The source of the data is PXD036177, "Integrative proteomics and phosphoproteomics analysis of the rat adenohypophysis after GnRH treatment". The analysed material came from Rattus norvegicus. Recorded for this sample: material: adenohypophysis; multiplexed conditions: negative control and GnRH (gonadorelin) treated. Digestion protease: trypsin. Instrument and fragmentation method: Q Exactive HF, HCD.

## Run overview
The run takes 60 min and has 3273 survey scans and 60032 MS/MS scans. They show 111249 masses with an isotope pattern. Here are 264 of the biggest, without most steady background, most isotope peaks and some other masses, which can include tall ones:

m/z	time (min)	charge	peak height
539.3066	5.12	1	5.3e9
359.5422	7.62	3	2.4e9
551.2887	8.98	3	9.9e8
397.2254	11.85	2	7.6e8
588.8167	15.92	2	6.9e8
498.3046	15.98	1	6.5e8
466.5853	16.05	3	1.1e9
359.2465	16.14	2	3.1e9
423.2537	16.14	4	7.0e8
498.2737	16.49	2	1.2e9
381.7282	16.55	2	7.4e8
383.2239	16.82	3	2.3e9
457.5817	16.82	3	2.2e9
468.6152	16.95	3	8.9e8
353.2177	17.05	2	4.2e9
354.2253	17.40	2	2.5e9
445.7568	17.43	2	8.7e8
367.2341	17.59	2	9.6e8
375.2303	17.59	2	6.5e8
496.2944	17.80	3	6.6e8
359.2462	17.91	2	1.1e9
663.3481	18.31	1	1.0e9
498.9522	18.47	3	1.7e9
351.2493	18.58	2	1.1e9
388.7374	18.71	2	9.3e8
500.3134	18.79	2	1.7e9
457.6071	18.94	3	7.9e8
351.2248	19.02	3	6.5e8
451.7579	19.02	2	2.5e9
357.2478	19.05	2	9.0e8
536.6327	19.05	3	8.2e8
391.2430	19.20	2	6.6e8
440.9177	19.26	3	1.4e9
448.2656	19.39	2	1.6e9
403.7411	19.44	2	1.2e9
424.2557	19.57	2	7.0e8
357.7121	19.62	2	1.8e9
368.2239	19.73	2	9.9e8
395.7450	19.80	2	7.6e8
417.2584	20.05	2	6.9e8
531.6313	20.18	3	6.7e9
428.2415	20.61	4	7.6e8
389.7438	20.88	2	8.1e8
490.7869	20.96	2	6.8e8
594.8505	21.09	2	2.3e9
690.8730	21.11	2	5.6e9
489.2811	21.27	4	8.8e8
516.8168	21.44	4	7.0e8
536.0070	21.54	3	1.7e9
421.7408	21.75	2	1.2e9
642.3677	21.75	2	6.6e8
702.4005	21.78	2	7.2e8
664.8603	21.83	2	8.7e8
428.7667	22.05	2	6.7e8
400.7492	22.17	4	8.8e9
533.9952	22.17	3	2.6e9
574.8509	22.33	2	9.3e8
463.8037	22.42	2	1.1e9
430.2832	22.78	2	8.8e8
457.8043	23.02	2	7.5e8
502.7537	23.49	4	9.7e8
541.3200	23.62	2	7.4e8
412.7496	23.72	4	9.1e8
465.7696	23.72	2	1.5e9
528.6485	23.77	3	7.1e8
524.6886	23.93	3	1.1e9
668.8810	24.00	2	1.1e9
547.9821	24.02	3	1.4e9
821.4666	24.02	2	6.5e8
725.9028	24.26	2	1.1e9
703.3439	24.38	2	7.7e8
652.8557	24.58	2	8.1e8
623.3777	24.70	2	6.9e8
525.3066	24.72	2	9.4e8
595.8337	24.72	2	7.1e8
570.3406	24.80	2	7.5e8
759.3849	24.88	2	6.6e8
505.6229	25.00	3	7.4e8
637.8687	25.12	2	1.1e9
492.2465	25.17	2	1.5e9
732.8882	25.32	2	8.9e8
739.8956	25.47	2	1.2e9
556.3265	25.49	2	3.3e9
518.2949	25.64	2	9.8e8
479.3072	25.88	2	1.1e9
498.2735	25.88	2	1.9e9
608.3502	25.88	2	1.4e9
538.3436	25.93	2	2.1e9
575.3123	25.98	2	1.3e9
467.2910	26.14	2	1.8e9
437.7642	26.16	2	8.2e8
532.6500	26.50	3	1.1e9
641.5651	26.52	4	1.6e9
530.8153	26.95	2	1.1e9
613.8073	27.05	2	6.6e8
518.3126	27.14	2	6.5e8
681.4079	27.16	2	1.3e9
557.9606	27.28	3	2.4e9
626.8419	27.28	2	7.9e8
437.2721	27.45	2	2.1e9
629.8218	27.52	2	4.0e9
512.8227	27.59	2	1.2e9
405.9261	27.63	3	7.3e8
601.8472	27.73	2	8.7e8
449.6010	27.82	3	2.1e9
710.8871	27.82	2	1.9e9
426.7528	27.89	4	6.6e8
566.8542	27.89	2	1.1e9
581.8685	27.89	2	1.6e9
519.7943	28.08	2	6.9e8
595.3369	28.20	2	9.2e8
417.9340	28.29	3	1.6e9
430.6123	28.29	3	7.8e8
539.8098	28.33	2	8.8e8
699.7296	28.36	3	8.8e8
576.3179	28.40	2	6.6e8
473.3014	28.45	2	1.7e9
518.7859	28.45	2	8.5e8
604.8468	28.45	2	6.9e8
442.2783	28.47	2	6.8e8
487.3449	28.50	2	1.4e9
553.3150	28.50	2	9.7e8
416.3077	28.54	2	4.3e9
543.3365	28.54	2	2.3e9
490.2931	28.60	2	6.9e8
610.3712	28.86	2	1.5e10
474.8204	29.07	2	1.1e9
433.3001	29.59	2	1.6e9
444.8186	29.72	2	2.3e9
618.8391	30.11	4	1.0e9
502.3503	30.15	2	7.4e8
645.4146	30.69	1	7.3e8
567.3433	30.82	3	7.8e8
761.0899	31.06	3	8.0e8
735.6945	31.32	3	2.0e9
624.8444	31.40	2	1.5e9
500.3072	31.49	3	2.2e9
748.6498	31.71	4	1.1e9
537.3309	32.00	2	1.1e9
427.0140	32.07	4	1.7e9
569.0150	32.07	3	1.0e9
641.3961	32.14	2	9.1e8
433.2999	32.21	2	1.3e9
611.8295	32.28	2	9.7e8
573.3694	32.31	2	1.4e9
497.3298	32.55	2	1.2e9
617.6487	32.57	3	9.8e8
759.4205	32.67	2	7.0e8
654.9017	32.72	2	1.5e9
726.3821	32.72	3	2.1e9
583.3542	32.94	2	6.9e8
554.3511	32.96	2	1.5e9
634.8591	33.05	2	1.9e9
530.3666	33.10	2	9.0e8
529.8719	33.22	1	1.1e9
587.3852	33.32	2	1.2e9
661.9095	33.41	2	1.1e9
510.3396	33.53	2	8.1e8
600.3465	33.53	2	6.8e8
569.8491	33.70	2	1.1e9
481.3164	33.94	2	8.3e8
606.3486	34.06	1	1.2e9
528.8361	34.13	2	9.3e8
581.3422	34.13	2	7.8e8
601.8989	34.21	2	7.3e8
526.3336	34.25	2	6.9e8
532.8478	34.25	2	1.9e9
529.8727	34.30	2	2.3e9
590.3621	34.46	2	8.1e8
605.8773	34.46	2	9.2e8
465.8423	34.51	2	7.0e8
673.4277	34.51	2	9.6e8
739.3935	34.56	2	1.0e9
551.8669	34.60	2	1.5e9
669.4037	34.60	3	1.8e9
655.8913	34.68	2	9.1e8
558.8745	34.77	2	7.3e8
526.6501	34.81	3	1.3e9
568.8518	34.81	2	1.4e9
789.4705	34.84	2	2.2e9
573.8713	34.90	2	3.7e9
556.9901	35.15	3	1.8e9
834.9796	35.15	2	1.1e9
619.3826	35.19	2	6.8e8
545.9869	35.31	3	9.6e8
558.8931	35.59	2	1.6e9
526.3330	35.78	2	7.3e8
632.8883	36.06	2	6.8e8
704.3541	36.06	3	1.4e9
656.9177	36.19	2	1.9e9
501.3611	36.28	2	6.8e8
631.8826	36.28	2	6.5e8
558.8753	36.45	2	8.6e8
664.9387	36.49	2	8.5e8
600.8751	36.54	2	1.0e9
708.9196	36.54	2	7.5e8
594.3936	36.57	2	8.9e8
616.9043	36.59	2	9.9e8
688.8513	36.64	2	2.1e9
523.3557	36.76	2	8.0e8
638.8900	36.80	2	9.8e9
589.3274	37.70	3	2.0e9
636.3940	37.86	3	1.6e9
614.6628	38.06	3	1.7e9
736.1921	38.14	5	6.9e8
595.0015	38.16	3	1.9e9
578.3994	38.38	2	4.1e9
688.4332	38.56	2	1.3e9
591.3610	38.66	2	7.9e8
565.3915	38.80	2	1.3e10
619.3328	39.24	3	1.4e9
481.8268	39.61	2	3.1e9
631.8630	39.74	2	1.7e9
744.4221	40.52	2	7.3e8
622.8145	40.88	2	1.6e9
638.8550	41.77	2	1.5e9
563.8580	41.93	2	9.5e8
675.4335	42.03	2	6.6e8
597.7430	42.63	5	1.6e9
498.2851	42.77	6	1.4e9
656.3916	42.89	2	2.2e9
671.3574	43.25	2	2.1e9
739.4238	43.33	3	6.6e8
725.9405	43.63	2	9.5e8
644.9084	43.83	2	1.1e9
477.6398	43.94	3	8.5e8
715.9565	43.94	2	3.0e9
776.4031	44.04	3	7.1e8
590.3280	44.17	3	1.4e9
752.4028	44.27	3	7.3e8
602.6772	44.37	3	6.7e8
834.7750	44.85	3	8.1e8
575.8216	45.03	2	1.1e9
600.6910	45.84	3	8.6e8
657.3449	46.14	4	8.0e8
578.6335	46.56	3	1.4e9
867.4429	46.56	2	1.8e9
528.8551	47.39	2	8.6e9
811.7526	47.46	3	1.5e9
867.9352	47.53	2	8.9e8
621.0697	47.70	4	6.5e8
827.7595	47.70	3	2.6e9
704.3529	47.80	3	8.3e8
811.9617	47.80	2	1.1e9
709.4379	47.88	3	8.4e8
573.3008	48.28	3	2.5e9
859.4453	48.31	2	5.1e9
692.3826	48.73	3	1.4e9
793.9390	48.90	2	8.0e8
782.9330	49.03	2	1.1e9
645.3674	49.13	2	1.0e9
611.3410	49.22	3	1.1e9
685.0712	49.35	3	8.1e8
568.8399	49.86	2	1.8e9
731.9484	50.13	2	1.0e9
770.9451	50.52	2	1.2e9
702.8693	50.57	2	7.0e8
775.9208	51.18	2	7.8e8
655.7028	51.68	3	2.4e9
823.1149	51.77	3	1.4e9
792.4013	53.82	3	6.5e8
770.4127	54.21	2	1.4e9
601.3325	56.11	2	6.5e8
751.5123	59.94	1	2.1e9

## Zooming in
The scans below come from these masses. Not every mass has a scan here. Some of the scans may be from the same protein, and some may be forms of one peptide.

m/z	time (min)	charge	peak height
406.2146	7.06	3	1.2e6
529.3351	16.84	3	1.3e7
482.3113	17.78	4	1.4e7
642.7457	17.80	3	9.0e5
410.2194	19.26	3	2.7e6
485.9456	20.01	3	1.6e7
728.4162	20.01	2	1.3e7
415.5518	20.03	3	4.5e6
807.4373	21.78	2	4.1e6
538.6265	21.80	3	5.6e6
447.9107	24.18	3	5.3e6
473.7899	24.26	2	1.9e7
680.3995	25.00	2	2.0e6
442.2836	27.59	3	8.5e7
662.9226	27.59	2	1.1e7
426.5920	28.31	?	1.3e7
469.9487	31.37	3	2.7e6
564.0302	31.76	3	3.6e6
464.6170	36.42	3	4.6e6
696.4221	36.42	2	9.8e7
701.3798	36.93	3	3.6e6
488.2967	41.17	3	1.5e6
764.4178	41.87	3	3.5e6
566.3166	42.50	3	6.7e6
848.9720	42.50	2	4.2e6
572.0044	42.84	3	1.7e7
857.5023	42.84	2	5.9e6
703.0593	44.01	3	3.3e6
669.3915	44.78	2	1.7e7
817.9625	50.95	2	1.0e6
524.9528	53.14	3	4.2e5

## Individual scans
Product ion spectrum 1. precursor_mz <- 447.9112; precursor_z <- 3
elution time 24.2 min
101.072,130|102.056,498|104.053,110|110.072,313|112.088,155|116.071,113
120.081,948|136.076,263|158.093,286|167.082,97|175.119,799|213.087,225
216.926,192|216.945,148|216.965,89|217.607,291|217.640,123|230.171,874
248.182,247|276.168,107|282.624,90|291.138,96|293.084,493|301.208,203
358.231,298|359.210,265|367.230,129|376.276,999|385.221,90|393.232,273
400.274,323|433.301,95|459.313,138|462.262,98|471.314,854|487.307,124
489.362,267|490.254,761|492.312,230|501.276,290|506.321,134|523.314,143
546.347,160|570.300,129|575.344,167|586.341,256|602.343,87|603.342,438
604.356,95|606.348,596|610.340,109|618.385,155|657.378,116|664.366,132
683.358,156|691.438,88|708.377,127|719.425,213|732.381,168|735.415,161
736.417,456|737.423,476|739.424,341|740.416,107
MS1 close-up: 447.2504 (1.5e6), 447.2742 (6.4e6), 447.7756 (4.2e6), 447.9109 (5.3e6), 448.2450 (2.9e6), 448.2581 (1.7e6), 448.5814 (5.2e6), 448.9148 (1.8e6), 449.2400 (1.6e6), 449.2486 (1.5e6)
Plausible peptides:
#1 (tmt)-EMIESM(ox)K(tmt) | 99%
Peak identities: immonium E 102.056, immonium M 104.053, cleaved tag 230.171, b1 359.210, y1 376.276, y2-CH4SO 459.313, a2 462.262, b2 490.254, y2 523.314, y3-CH4SO 546.347, a3 575.344, b3 603.342, y3 610.340, b4 732.381

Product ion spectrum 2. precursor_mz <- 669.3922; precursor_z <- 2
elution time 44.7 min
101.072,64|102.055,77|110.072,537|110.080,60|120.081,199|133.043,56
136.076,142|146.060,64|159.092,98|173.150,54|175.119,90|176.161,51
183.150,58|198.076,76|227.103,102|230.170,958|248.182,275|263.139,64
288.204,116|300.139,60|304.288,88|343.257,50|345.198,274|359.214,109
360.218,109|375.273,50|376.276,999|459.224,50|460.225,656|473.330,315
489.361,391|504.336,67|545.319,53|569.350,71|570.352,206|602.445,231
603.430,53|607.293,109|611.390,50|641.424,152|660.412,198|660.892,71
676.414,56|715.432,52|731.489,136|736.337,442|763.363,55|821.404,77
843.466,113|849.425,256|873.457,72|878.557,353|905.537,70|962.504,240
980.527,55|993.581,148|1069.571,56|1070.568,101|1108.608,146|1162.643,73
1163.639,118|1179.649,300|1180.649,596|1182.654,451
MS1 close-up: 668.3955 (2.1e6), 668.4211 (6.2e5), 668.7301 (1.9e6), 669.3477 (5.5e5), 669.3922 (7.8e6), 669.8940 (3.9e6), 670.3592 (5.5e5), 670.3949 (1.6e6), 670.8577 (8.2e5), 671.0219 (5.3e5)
Plausible peptides:
#1 (tmt)-DDFEILK(tmt) | 99%
Peak identities: immonium E 102.055, immonium F 120.081, cleaved tag 230.170, b1 345.198, y1 376.276, b2 460.225, y2 489.361, y3 602.445, b3 607.293, y4 731.489, b4 736.337, b5 849.425, y5 878.557, b6 962.504, y6 993.581

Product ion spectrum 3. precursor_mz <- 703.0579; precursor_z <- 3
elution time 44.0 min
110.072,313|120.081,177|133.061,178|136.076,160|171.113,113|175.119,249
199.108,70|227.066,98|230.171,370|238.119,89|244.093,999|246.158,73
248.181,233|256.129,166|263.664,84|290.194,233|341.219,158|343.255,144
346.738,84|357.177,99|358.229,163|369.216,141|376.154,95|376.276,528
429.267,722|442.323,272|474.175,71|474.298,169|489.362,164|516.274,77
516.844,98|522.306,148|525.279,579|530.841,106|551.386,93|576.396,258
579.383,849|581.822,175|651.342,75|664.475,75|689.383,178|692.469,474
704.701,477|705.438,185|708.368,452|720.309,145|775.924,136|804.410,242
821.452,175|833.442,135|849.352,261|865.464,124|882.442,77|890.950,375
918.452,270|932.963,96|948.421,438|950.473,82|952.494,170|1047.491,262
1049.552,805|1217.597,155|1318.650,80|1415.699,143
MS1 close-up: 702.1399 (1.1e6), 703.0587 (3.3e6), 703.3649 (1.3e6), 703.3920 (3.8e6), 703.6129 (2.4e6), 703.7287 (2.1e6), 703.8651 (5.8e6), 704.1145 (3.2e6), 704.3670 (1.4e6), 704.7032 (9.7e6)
Plausible peptides:
#1 (tmt)-LVHIPTGLVVEC(cam)QQER | 99%
Peak identities: immonium H 110.072, y1 175.119, cleaved tag 230.171, internal PTG-H2O 238.119, internal PTG 256.129, b3²⁺ 290.194, b1 343.255, b4²⁺ 346.738, internal IPTG 369.216, b2 442.323, b7²⁺ 474.298, b8²⁺ 530.841, a3 551.386, b3 579.383, a4 664.475, b4 692.469, y5 720.309, y6 849.352, y7 948.421, y8 1047.491, y10 1217.597, y11 1318.650, y12 1415.699

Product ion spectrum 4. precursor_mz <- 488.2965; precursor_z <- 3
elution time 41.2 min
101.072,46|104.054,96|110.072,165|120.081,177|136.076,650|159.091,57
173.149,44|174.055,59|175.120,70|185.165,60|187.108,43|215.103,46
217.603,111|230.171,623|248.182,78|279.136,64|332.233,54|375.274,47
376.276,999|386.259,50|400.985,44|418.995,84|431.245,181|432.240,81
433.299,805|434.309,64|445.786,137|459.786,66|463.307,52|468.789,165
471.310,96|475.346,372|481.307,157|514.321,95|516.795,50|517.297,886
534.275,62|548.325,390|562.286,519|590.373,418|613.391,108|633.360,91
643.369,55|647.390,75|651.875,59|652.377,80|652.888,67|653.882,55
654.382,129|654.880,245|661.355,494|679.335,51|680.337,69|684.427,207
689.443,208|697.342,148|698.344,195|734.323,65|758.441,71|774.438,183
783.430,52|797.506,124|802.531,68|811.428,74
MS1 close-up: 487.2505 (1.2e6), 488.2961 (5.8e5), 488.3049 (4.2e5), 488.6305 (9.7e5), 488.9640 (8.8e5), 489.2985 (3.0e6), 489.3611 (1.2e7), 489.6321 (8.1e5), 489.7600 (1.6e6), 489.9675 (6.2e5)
Plausible peptides: not identified

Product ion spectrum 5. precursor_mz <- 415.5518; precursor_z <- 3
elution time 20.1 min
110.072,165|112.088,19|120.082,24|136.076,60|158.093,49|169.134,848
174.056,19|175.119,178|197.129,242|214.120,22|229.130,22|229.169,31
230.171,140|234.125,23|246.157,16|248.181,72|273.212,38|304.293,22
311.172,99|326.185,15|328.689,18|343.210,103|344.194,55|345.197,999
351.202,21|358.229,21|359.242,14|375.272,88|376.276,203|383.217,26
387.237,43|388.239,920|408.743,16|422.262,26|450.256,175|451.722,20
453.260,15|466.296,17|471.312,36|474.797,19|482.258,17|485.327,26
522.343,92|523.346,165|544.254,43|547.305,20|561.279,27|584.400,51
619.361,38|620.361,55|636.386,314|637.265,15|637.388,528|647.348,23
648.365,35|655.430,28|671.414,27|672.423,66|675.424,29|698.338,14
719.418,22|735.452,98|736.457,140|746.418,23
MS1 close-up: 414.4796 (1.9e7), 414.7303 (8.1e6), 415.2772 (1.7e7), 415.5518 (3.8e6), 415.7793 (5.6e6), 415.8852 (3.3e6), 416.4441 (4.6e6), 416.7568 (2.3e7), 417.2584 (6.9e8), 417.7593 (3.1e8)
Plausible peptides:
#1 (tmt)-GYPHW(diox)PAR | 40%
Peak identities: immonium H 110.072, immonium R-NH3 112.088, immonium Y 136.076, y1-NH3 158.093, y1 175.119, y2-NH3 229.130, cleaved tag 230.171, y2 246.157, y3-NH3 326.185, y3 343.210, a2 422.262, b2 450.256, b5²⁺ 451.722, y4-NH3 544.254, b3 547.305, y4 561.279, y5 698.338

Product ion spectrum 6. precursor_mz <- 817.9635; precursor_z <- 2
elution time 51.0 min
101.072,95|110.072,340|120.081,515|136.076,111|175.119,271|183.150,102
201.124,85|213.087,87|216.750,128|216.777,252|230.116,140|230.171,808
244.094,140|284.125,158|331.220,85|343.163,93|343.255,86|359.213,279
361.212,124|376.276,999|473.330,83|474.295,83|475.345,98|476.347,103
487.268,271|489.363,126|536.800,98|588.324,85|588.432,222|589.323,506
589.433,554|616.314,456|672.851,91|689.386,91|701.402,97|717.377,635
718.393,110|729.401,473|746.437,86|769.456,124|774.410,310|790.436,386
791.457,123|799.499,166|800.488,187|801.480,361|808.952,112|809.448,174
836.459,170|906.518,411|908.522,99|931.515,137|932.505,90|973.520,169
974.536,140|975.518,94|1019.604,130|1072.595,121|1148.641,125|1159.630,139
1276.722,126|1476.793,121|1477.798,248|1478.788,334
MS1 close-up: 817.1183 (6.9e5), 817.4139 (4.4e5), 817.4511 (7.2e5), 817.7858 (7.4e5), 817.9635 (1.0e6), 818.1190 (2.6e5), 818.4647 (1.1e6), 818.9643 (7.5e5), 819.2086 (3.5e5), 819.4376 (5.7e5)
Plausible peptides:
#1 (tmt)-EQEIPFVFALGR | 99%
Peak identities: immonium Q 101.072, immonium F 120.081, y1 175.119, cleaved tag 230.171, a1 331.220, b1 359.213, b2 487.268, a3 588.324, b3 616.314, a4 701.402, b4 729.401, precursor-H2O²⁺ 808.952, precursor-NH3²⁺ 809.448, y8 906.518, b6 973.520, y9 1019.604, b7 1072.595, y10 1148.641

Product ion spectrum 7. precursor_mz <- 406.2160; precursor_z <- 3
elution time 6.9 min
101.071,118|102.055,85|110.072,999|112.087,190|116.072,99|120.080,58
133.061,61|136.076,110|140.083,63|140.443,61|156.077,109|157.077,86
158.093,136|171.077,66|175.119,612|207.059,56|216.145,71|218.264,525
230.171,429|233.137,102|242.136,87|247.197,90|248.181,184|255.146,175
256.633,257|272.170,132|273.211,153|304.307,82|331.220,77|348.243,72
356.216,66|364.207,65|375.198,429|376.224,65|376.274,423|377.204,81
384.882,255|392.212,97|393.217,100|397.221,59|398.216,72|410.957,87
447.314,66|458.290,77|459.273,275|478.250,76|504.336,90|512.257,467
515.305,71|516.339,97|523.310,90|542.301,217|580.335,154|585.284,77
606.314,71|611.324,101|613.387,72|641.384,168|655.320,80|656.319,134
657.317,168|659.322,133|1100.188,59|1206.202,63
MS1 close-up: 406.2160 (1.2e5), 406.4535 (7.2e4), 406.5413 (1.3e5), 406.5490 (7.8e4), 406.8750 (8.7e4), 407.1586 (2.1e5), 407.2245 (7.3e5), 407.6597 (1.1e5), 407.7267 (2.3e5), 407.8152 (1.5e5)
Plausible peptides:
#1 (tmt)-TQM(ox)VHAER | 99%
Peak identities: immonium Q 101.071, immonium E 102.055, immonium H 110.072, immonium R-NH3 112.087, y1-NH3 158.093, y1 175.119, cleaved tag 230.171, y4²⁺ 256.633, b1 331.220, y3 375.198, precursor-CH4SO³⁺ 384.882, b2 459.273, y4 512.257, b3 606.314, y5 611.324, b4-CH4SO 641.384

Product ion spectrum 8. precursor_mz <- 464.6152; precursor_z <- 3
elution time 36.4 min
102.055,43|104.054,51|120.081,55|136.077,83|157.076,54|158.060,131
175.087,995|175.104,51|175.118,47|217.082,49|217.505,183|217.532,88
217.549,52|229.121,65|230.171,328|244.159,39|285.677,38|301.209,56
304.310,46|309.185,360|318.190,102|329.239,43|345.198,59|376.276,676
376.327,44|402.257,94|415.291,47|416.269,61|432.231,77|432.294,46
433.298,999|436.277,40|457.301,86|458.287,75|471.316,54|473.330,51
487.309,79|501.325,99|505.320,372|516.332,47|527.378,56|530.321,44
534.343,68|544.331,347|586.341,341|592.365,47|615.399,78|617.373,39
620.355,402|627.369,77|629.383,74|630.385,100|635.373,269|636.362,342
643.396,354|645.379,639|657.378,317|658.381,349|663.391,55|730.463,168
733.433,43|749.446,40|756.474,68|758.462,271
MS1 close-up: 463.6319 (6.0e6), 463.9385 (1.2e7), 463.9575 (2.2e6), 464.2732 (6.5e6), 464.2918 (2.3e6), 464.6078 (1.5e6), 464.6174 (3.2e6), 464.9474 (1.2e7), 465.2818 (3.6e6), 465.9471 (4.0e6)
Plausible peptides:
#1 (tmt)-VSQVIMEK(tmt) | 99%
Peak identities: immonium E 102.055, immonium M 104.054, cleaved tag 230.171, y2-H2O²⁺ 244.159, b1 329.239, y1 376.276, b2 416.269, y2-H2O 487.309, y2 505.320, a3 516.332, b3 544.331, y3 636.362, b4 643.396, y4 749.446, b5 756.474

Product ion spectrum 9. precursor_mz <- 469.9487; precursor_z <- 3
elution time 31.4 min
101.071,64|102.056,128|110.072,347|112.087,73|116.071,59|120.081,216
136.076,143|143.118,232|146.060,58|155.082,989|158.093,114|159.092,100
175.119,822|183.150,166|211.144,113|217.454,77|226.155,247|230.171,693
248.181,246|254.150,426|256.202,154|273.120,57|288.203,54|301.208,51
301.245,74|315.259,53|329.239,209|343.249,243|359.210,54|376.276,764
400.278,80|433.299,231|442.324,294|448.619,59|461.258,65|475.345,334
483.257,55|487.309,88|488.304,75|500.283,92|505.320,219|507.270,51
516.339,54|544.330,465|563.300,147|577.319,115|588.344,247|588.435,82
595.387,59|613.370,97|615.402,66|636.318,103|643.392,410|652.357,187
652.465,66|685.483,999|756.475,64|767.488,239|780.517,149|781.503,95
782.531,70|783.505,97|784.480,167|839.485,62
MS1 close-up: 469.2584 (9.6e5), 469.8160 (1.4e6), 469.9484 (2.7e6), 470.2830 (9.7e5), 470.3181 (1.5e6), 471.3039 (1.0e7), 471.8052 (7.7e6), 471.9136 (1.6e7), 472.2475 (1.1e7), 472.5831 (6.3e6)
Against scan 8, this peptide measures about 16.00 Da heavier. Shared peaks include that scan's b1, b3, b4, b5, y1 and y2. Shifted by that mass: scan 8's y3 to 652.357.
Plausible peptides:
#1 (tmt)-VSQVIM(ox)EK(tmt) | 99%
Peak identities: immonium Q 101.071, immonium E 102.056, cleaved tag 230.171, a1 301.245, b1 329.239, y1 376.276, y2-H2O 487.309, y2 505.320, a3 516.339, b3 544.330, a4 615.402, b4 643.392, y3 652.357, b5 756.475

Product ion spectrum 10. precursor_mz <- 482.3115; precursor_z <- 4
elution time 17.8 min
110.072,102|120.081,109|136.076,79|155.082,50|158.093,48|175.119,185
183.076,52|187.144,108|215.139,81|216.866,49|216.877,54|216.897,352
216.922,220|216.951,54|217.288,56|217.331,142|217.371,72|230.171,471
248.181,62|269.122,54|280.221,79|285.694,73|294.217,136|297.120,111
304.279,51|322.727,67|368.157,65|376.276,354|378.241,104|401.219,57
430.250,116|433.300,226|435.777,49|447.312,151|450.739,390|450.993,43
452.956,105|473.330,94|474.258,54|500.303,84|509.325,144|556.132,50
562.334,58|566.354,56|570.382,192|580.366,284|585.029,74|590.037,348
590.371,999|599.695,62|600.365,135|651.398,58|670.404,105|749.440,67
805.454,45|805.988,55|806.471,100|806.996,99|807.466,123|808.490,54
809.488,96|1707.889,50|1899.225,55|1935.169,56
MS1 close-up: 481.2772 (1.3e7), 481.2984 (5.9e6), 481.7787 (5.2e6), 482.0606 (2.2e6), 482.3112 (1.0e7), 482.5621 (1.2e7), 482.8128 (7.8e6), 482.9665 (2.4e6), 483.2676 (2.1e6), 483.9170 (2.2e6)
Plausible peptides:
#1 (tmt)-K(tmt)GPEEK(tmt)PPK(tmt) | 99%
Peak identities: cleaved tag 230.171, y3²⁺ 285.694, b1²⁺ 294.217, b2²⁺ 322.727, y1 376.276, b4²⁺ 435.777, b6³⁺ 452.956, y2 473.330, b5²⁺ 500.303, y3 570.382, y8²⁺ 670.404

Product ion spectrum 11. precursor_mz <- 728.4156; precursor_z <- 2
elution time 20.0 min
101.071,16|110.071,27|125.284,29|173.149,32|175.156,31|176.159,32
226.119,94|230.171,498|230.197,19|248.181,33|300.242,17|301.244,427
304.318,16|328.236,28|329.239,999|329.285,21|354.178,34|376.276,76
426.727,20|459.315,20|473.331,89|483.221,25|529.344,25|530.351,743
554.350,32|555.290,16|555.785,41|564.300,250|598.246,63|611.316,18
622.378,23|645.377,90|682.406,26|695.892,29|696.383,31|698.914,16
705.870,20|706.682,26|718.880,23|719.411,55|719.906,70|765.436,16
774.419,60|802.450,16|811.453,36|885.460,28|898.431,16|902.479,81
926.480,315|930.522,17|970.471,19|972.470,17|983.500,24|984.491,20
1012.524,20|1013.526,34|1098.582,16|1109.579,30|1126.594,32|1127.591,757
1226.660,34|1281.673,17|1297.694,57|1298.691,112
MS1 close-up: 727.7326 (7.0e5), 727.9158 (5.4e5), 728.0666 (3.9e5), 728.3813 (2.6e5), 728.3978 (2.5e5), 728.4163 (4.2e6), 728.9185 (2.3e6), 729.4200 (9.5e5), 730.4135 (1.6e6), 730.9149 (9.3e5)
Plausible peptides:
#1 (tmt)-VPQQEDGPK(tmt) | 99%
Peak identities: immonium Q 101.071, internal PQ 226.119, cleaved tag 230.171, a1 301.244, b1 329.239, internal PQQ 354.178, y1 376.276, y2 473.331, internal PQQE 483.221, y3 530.351, b3 554.350, y8-H2O²⁺ 555.290, y8-NH3²⁺ 555.785, y8²⁺ 564.300, internal PQQED 598.246, y4 645.377, b4 682.406, precursor-H2O²⁺ 719.411, precursor-NH3²⁺ 719.906, y5 774.419, b5 811.453, y6-NH3 885.460, y6 902.479, b6 926.480, b7 983.500, y7-H2O 1012.524, y8-H2O 1109.579, y8 1127.591

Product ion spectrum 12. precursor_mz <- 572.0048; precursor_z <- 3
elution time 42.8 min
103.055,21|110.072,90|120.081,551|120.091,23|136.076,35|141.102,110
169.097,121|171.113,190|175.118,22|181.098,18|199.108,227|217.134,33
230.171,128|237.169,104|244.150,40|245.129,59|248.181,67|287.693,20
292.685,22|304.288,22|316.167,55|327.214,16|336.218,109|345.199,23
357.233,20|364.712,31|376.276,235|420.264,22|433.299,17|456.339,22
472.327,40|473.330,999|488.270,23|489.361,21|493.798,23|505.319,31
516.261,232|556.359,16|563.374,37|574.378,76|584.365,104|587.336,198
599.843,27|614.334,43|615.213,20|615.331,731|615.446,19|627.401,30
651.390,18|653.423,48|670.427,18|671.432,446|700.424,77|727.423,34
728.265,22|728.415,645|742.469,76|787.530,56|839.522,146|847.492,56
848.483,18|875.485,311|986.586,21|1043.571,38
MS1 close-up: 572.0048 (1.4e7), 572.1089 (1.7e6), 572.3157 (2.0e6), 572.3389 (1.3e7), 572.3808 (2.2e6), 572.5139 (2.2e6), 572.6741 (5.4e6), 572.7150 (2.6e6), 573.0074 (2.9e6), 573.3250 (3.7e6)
Plausible peptides:
#1 (tmt)-DGNVIFPAPTPK(tmt) | 99%
Peak identities: immonium F 120.081, internal PA-CO 141.102, internal PA 169.097, internal PT-CO 171.113, internal PT-H2O 181.098, internal PT 199.108, internal FP-CO 217.134, cleaved tag 230.171, y2²⁺ 237.169, internal FP 245.129, y3²⁺ 287.693, internal FPA 316.167, y4-H2O²⁺ 327.214, y4²⁺ 336.218, b1 345.199, y1 376.276, y6²⁺ 420.264, y2 473.330, a3 488.270, y7²⁺ 493.798, b3 516.261, y3 574.378, a4 587.336, b4 615.331, y4-H2O 653.423, y4 671.432, a5 700.424, b5 728.415, y5 742.469, y6 839.522, a6 847.492, b6 875.485, y7 986.586, b8 1043.571

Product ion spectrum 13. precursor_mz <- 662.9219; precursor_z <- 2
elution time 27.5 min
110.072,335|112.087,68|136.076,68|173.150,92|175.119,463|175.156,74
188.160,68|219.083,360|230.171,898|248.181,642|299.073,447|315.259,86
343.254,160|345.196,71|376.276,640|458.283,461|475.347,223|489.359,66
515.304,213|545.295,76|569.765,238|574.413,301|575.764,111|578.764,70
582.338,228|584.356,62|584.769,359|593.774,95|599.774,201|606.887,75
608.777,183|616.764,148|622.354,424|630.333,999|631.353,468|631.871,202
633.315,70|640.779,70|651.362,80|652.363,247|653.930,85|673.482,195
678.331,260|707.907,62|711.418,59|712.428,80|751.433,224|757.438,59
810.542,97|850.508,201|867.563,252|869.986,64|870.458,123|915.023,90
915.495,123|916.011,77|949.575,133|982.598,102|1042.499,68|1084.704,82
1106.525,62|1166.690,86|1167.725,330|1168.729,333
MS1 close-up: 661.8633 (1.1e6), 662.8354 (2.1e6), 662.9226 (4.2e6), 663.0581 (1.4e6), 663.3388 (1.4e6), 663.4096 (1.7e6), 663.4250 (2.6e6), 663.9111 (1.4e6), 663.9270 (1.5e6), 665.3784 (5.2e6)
Plausible peptides:
#1 (tmt)-LN(deam)GHVVVK(tmt) | 99%
Peak identities: immonium H 110.072, cleaved tag 230.171, a1 315.259, b1 343.254, y1 376.276, b2 458.283, y2 475.347, b3 515.304, y3 574.413, b4 652.363, y4 673.482, b5 751.433, y5 810.542, b6 850.508, y6 867.563, b7 949.575, y7 982.598

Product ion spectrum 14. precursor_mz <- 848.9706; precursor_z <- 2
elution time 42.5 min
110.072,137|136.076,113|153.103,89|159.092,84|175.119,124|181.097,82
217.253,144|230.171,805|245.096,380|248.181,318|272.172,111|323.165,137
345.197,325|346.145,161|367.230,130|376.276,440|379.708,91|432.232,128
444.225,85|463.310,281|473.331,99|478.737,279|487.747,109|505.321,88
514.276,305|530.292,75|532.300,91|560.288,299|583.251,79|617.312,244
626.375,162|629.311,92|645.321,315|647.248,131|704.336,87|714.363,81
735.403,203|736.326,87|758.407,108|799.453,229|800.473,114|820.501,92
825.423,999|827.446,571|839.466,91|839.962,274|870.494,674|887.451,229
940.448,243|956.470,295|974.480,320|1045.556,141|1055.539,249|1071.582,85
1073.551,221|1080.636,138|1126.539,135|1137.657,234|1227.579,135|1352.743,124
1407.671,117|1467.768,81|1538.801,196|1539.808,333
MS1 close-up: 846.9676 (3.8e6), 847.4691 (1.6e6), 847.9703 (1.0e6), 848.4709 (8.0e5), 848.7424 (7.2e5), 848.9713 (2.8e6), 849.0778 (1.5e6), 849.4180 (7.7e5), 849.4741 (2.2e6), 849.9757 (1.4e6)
Plausible peptides:
#1 (tmt)-DSQGPLPFYSK(tmt) | 99%
Peak identities: immonium Y 136.076, cleaved tag 230.171, b1 345.197, y1 376.276, b2 432.232, y2 463.310, a3 532.300, b3 560.288, b4 617.312, y3 626.375, b5 714.363, a6 799.453, b6 827.446, precursor-H2O²⁺ 839.962, y5 870.494, b8 1071.582, y7 1080.636, y8 1137.657, y10 1352.743

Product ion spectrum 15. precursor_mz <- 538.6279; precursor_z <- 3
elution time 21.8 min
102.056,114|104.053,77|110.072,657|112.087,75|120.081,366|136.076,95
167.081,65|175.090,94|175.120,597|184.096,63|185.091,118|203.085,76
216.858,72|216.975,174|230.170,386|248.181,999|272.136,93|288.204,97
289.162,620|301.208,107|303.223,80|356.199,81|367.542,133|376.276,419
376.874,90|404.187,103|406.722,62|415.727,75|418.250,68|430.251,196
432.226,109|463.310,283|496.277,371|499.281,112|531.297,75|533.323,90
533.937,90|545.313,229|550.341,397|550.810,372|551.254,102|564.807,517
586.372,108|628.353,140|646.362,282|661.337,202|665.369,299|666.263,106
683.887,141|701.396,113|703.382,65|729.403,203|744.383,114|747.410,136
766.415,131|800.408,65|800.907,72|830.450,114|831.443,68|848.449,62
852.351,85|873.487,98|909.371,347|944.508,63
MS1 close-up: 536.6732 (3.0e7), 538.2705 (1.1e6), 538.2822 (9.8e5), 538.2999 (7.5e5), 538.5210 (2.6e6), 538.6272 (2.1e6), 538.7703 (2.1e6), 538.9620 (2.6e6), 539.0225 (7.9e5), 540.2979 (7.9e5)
Plausible peptides:
#1 (tmt)-DSLTTTTDSSK(tmt) | 99%
Peak identities: cleaved tag 230.170, y1 376.276, b2 432.226, y2 463.310, b3 545.313, y3 550.341, b4-H2O 628.353, b4 646.362, y4 665.369, b5-H2O 729.403, b5 747.410, y5 766.415, b6-H2O 830.450, b6 848.449

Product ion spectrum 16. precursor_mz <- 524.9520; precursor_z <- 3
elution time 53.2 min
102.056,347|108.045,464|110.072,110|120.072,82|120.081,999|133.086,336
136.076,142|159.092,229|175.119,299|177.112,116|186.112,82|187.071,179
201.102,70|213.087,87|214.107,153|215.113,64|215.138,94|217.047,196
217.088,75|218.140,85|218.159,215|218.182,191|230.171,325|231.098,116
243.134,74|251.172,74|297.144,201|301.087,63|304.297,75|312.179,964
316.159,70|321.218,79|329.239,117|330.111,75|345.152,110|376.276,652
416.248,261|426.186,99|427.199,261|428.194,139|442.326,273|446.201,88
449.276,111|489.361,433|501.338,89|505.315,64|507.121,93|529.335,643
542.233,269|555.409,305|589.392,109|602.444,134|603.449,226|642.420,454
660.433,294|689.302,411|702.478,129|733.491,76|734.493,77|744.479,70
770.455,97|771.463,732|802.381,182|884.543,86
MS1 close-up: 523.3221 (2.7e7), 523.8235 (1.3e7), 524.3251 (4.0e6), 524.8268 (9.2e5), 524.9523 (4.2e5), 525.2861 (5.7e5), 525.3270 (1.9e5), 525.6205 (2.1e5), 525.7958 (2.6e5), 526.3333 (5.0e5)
Plausible peptides:
#1 (tmt)-WLLELFDDHR | 99%
Peak identities: immonium E 102.056, immonium H 110.072, immonium F 120.081, immonium W 159.092, y1 175.119, y3²⁺ 214.107, internal LE-CO 215.138, cleaved tag 230.171, internal LE 243.134, y2 312.179, y5²⁺ 345.152, b1 416.248, a2 501.338, b2 529.335, y4 542.233, b3 642.420, y5 689.302, b4 771.463, y6 802.381, b5 884.543

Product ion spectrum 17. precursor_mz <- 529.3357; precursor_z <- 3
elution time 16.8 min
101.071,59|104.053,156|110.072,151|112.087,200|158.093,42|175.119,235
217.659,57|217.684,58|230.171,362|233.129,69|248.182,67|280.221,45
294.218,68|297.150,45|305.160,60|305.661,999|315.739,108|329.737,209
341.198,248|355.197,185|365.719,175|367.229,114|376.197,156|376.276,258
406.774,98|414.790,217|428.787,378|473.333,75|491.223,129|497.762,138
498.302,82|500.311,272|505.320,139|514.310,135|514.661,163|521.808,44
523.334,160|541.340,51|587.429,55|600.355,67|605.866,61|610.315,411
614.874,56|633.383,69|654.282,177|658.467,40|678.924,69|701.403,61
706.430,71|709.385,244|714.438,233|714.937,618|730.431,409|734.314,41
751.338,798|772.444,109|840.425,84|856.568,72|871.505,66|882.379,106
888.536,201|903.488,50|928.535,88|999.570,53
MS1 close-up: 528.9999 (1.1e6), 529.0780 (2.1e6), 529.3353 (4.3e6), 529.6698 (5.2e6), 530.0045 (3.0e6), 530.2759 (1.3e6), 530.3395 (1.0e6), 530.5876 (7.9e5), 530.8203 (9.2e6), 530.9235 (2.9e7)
Plausible peptides:
#1 (tmt)-K(tmt)APTPQEK(tmt) | 99%
Peak identities: immonium Q 101.071, cleaved tag 230.171, b1²⁺ 294.218, b2²⁺ 329.737, y4²⁺ 365.719, y1 376.276, b4²⁺ 428.787, y2 505.320, precursor-H2O³⁺ 523.334, b6²⁺ 541.340, b1 587.429, b7²⁺ 605.866, y3 633.383, b2 658.467, y4 730.431, b4 856.568, y6 928.535, y7 999.570

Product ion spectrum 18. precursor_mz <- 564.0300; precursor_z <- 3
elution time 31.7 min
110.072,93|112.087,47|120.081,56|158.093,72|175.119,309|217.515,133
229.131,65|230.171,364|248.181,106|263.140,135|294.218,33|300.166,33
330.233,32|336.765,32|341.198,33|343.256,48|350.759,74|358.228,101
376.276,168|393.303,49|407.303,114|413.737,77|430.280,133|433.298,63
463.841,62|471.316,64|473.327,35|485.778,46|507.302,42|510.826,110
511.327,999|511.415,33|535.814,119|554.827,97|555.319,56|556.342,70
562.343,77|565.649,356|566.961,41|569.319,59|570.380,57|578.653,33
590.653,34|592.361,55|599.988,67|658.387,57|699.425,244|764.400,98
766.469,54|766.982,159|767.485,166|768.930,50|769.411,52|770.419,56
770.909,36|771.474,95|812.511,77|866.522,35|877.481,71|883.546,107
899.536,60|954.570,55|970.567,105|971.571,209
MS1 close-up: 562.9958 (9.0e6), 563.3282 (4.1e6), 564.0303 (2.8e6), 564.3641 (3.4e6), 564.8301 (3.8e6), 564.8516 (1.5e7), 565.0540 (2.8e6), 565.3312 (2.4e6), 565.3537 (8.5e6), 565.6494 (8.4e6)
Plausible peptides:
#1 (tmt)-K(tmt)IILSDEGK(tmt) | 90%
Peak identities: cleaved tag 230.171, b1²⁺ 294.218, b2²⁺ 350.759, y1 376.276, b3²⁺ 407.303, y2 433.298, b4²⁺ 463.841, y3 562.343, y5 764.400, y6 877.481

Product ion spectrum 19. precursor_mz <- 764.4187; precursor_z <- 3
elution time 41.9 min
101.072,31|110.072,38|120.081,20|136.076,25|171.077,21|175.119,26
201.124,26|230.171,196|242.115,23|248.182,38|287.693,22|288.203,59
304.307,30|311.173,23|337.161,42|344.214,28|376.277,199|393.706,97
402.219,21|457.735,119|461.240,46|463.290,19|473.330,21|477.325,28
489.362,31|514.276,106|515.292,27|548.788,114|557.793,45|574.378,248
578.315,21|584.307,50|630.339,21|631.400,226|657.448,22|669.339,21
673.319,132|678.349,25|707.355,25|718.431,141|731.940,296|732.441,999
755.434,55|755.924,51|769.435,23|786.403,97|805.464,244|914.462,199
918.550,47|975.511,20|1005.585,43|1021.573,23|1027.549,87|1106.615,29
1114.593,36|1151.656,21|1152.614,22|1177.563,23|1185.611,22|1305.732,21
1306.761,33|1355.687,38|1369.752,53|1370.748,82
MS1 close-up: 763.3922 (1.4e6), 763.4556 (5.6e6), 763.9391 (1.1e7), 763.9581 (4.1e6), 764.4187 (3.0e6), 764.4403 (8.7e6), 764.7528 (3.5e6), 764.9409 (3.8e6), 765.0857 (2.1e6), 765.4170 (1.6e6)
Plausible peptides:
#1 (tmt)-AC(cam)PDLQLSATSISSGPTK(tmt) | 99%
Peak identities: immonium Q 101.072, cleaved tag 230.171, internal SGP 242.115, y3²⁺ 287.693, y1 376.277, b2 461.240, y2 477.325, y3 574.378, y4 631.400, b4 673.319, y5 718.431, b5 786.403, y6 805.464, b6 914.462, y7 918.550, y8 1005.585, b7 1027.549, b9 1185.611, b11-H2O 1355.687

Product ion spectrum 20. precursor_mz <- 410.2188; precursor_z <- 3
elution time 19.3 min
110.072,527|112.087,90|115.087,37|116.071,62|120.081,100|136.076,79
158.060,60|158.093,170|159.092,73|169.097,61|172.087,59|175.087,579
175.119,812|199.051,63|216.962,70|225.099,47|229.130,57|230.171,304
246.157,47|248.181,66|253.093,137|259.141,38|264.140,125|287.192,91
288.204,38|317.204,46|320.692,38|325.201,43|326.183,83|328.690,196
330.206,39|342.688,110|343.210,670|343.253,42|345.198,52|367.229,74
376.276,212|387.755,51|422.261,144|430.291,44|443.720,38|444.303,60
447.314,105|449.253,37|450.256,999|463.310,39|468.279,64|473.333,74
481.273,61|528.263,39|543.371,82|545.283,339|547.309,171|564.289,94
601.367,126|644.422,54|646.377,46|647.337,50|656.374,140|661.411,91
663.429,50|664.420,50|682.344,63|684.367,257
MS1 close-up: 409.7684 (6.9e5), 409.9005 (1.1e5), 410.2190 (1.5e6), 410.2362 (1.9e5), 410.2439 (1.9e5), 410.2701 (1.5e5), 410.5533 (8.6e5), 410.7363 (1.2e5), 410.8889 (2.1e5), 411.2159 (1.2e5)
Plausible peptides:
#1 (tmt)-GYPHW(ox)PAR | 90%
Peak identities: immonium H 110.072, immonium R-NH3 112.087, immonium Y 136.076, y1-NH3 158.093, immonium W 159.092, internal PA 169.097, y1 175.119, y2-NH3 229.130, cleaved tag 230.171, y2 246.157, b1 287.192, y3-H2O 325.201, y3-NH3 326.183, b4²⁺ 342.688, y3 343.210, a2 422.261, b5²⁺ 443.720, b2 450.256, y4 545.283, b3 547.309, a4 656.374, y5 682.344, b4 684.367

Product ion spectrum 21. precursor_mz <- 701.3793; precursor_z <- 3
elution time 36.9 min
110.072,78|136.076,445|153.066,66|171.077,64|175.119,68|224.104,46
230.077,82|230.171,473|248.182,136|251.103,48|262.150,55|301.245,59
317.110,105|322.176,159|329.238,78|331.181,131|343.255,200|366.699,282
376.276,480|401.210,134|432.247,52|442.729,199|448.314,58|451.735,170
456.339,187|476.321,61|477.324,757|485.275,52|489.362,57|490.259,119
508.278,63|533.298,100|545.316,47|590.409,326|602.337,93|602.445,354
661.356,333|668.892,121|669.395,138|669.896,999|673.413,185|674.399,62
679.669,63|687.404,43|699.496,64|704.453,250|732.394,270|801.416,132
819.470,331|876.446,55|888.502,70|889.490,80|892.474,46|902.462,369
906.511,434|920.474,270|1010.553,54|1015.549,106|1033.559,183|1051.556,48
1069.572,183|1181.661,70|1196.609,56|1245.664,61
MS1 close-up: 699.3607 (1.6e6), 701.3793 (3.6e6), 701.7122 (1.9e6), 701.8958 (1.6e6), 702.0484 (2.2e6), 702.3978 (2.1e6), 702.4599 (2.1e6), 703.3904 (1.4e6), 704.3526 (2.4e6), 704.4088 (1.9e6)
Plausible peptides:
#1 (tmt)-MATQASTLYSN(deam)NITK(tmt) | 90%
#2 (tmt)-MATQASTLYSNN(deam)ITK(tmt) | 5%
The site of the modification is ambiguous.
Peak identities, taking the likeliest candidate: immonium Y 136.076, internal N(deam)N 230.077, cleaved tag 230.171, internal YS 251.103, internal SN(deam)N 317.110, y1 376.276, b2 432.247, y2 477.324, b3 533.298, y3 590.409, b4 661.356, y4 704.453, b5 732.394, b6-H2O 801.416, y5 819.470, y6-H2O 888.502, y6-NH3 889.490, a7 892.474, b7-H2O 902.462, y6 906.511, b7 920.474, b8-H2O 1015.549, b8 1033.559, y7-H2O 1051.556, y7 1069.572, b9 1196.609

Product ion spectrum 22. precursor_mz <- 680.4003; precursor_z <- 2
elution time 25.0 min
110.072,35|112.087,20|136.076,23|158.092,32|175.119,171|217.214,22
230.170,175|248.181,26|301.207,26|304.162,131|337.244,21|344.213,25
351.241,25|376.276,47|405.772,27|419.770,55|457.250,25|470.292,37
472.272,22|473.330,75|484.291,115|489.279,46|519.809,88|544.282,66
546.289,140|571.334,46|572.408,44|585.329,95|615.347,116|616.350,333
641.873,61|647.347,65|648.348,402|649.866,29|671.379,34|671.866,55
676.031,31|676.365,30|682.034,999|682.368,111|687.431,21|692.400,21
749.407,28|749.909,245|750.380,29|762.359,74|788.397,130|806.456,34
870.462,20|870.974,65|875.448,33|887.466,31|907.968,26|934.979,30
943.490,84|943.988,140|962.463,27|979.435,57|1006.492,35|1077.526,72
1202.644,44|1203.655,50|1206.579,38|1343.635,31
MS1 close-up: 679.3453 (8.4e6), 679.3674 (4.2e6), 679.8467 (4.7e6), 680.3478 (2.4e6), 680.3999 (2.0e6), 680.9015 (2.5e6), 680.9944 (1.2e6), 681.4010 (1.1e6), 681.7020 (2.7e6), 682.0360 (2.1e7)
Plausible peptides:
#1 (tmt)-AGTVDDVPK(tmt) | 55%
Peak identities: cleaved tag 230.170, b1 301.207, y4²⁺ 344.213, y1 376.276, y2 473.330, y3 572.408, y4 687.431, b6 788.397, b7 887.466

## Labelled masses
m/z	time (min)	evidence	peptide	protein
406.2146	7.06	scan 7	(tmt)-TQM(ox)VHAER	Dhx58
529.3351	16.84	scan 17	(tmt)-K(tmt)APTPQEK(tmt)	Gtf2f1
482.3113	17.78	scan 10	(tmt)-K(tmt)GPEEK(tmt)PPK(tmt)	Psip1
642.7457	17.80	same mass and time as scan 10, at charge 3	(tmt)-K(tmt)GPEEK(tmt)PPK(tmt)	Psip1
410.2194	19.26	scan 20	(tmt)-GYPHW(ox)PAR	Psip1 (or a close relative)
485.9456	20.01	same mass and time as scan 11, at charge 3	(tmt)-VPQQEDGPK(tmt)	Gtf2f1
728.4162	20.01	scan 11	(tmt)-VPQQEDGPK(tmt)	Gtf2f1
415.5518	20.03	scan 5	(tmt)-GYPHW(diox)PAR (only a guess)	Psip1 (or a close relative), if the peptide is right
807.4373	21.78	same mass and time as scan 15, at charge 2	(tmt)-DSLTTTTDSSK(tmt)	Pcm1
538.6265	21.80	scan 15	(tmt)-DSLTTTTDSSK(tmt)	Pcm1
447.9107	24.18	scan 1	(tmt)-EMIESM(ox)K(tmt)	Nnt
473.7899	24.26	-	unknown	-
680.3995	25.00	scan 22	(tmt)-AGTVDDVPK(tmt) (uncertain)	Mlec, if the peptide is right
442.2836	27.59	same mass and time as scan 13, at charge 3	(tmt)-LN(deam)GHVVVK(tmt)	Mlec
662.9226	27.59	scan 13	(tmt)-LN(deam)GHVVVK(tmt)	Mlec
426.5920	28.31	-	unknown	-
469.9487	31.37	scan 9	(tmt)-VSQVIM(ox)EK(tmt)	Psip1
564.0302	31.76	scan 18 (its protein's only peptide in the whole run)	(tmt)-K(tmt)IILSDEGK(tmt)	Tead1 (rests on one peptide)
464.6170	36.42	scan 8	(tmt)-VSQVIMEK(tmt)	Psip1
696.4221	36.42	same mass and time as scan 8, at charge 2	(tmt)-VSQVIMEK(tmt)	Psip1
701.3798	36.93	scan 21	(tmt)-MATQASTLYSN(deam)NITK(tmt) (site uncertain)	Nnt
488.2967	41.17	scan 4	unknown	-
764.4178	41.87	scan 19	(tmt)-AC(cam)PDLQLSATSISSGPTK(tmt)	Pcm1
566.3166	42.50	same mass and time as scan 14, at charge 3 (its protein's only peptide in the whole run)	(tmt)-DSQGPLPFYSK(tmt)	Slc25a10 (rests on one peptide)
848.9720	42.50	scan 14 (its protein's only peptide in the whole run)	(tmt)-DSQGPLPFYSK(tmt)	Slc25a10 (rests on one peptide)
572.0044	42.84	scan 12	(tmt)-DGNVIFPAPTPK(tmt)	Nnt
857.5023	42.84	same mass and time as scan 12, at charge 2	(tmt)-DGNVIFPAPTPK(tmt)	Nnt
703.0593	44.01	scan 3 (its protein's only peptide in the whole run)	(tmt)-LVHIPTGLVVEC(cam)QQER	Mtrf1 (rests on one peptide)
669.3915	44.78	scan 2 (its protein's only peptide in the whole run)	(tmt)-DDFEILK(tmt)	Cdc42bpg (rests on one peptide)
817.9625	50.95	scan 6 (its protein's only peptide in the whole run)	(tmt)-EQEIPFVFALGR	Secisbp2l (rests on one peptide)
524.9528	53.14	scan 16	(tmt)-WLLELFDDHR	Dhx58

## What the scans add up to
- Scans 1, 12 and 21: 3 peptides of proton-translocating NAD(P)(+) transhydrogenase (Nnt, A0A8I6A0P0). These scans cover residues 387-393, 435-449 and 486-497 of its 1141 residues.
- Scans 7 and 16: 2 peptides of RNA helicase (Dhx58, D3ZD46). These scans cover residues 318-335 of its 678 residues.
- Scans 8, 9, 10 and 20: 3 peptides of PC4 and SFRS1-interacting protein (Psip1, Q812D1). These scans cover residues 17-24, 219-227 and 406-413 of its 528 residues. 1 of the peptides could also come from a close relative. Scan 5 may belong here too.
- Scans 11 and 17: 2 peptides of General transcription factor IIF subunit 1 (Gtf2f1, Q6AY96). These scans cover residues 291-299 and 328-335 of its 508 residues.
- Scans 15 and 19: 2 peptides of Pericentriolar material 1 (Pcm1, A0A8I5ZUW5). These scans cover residues 869-886 and 1993-2003 of its 2128 residues.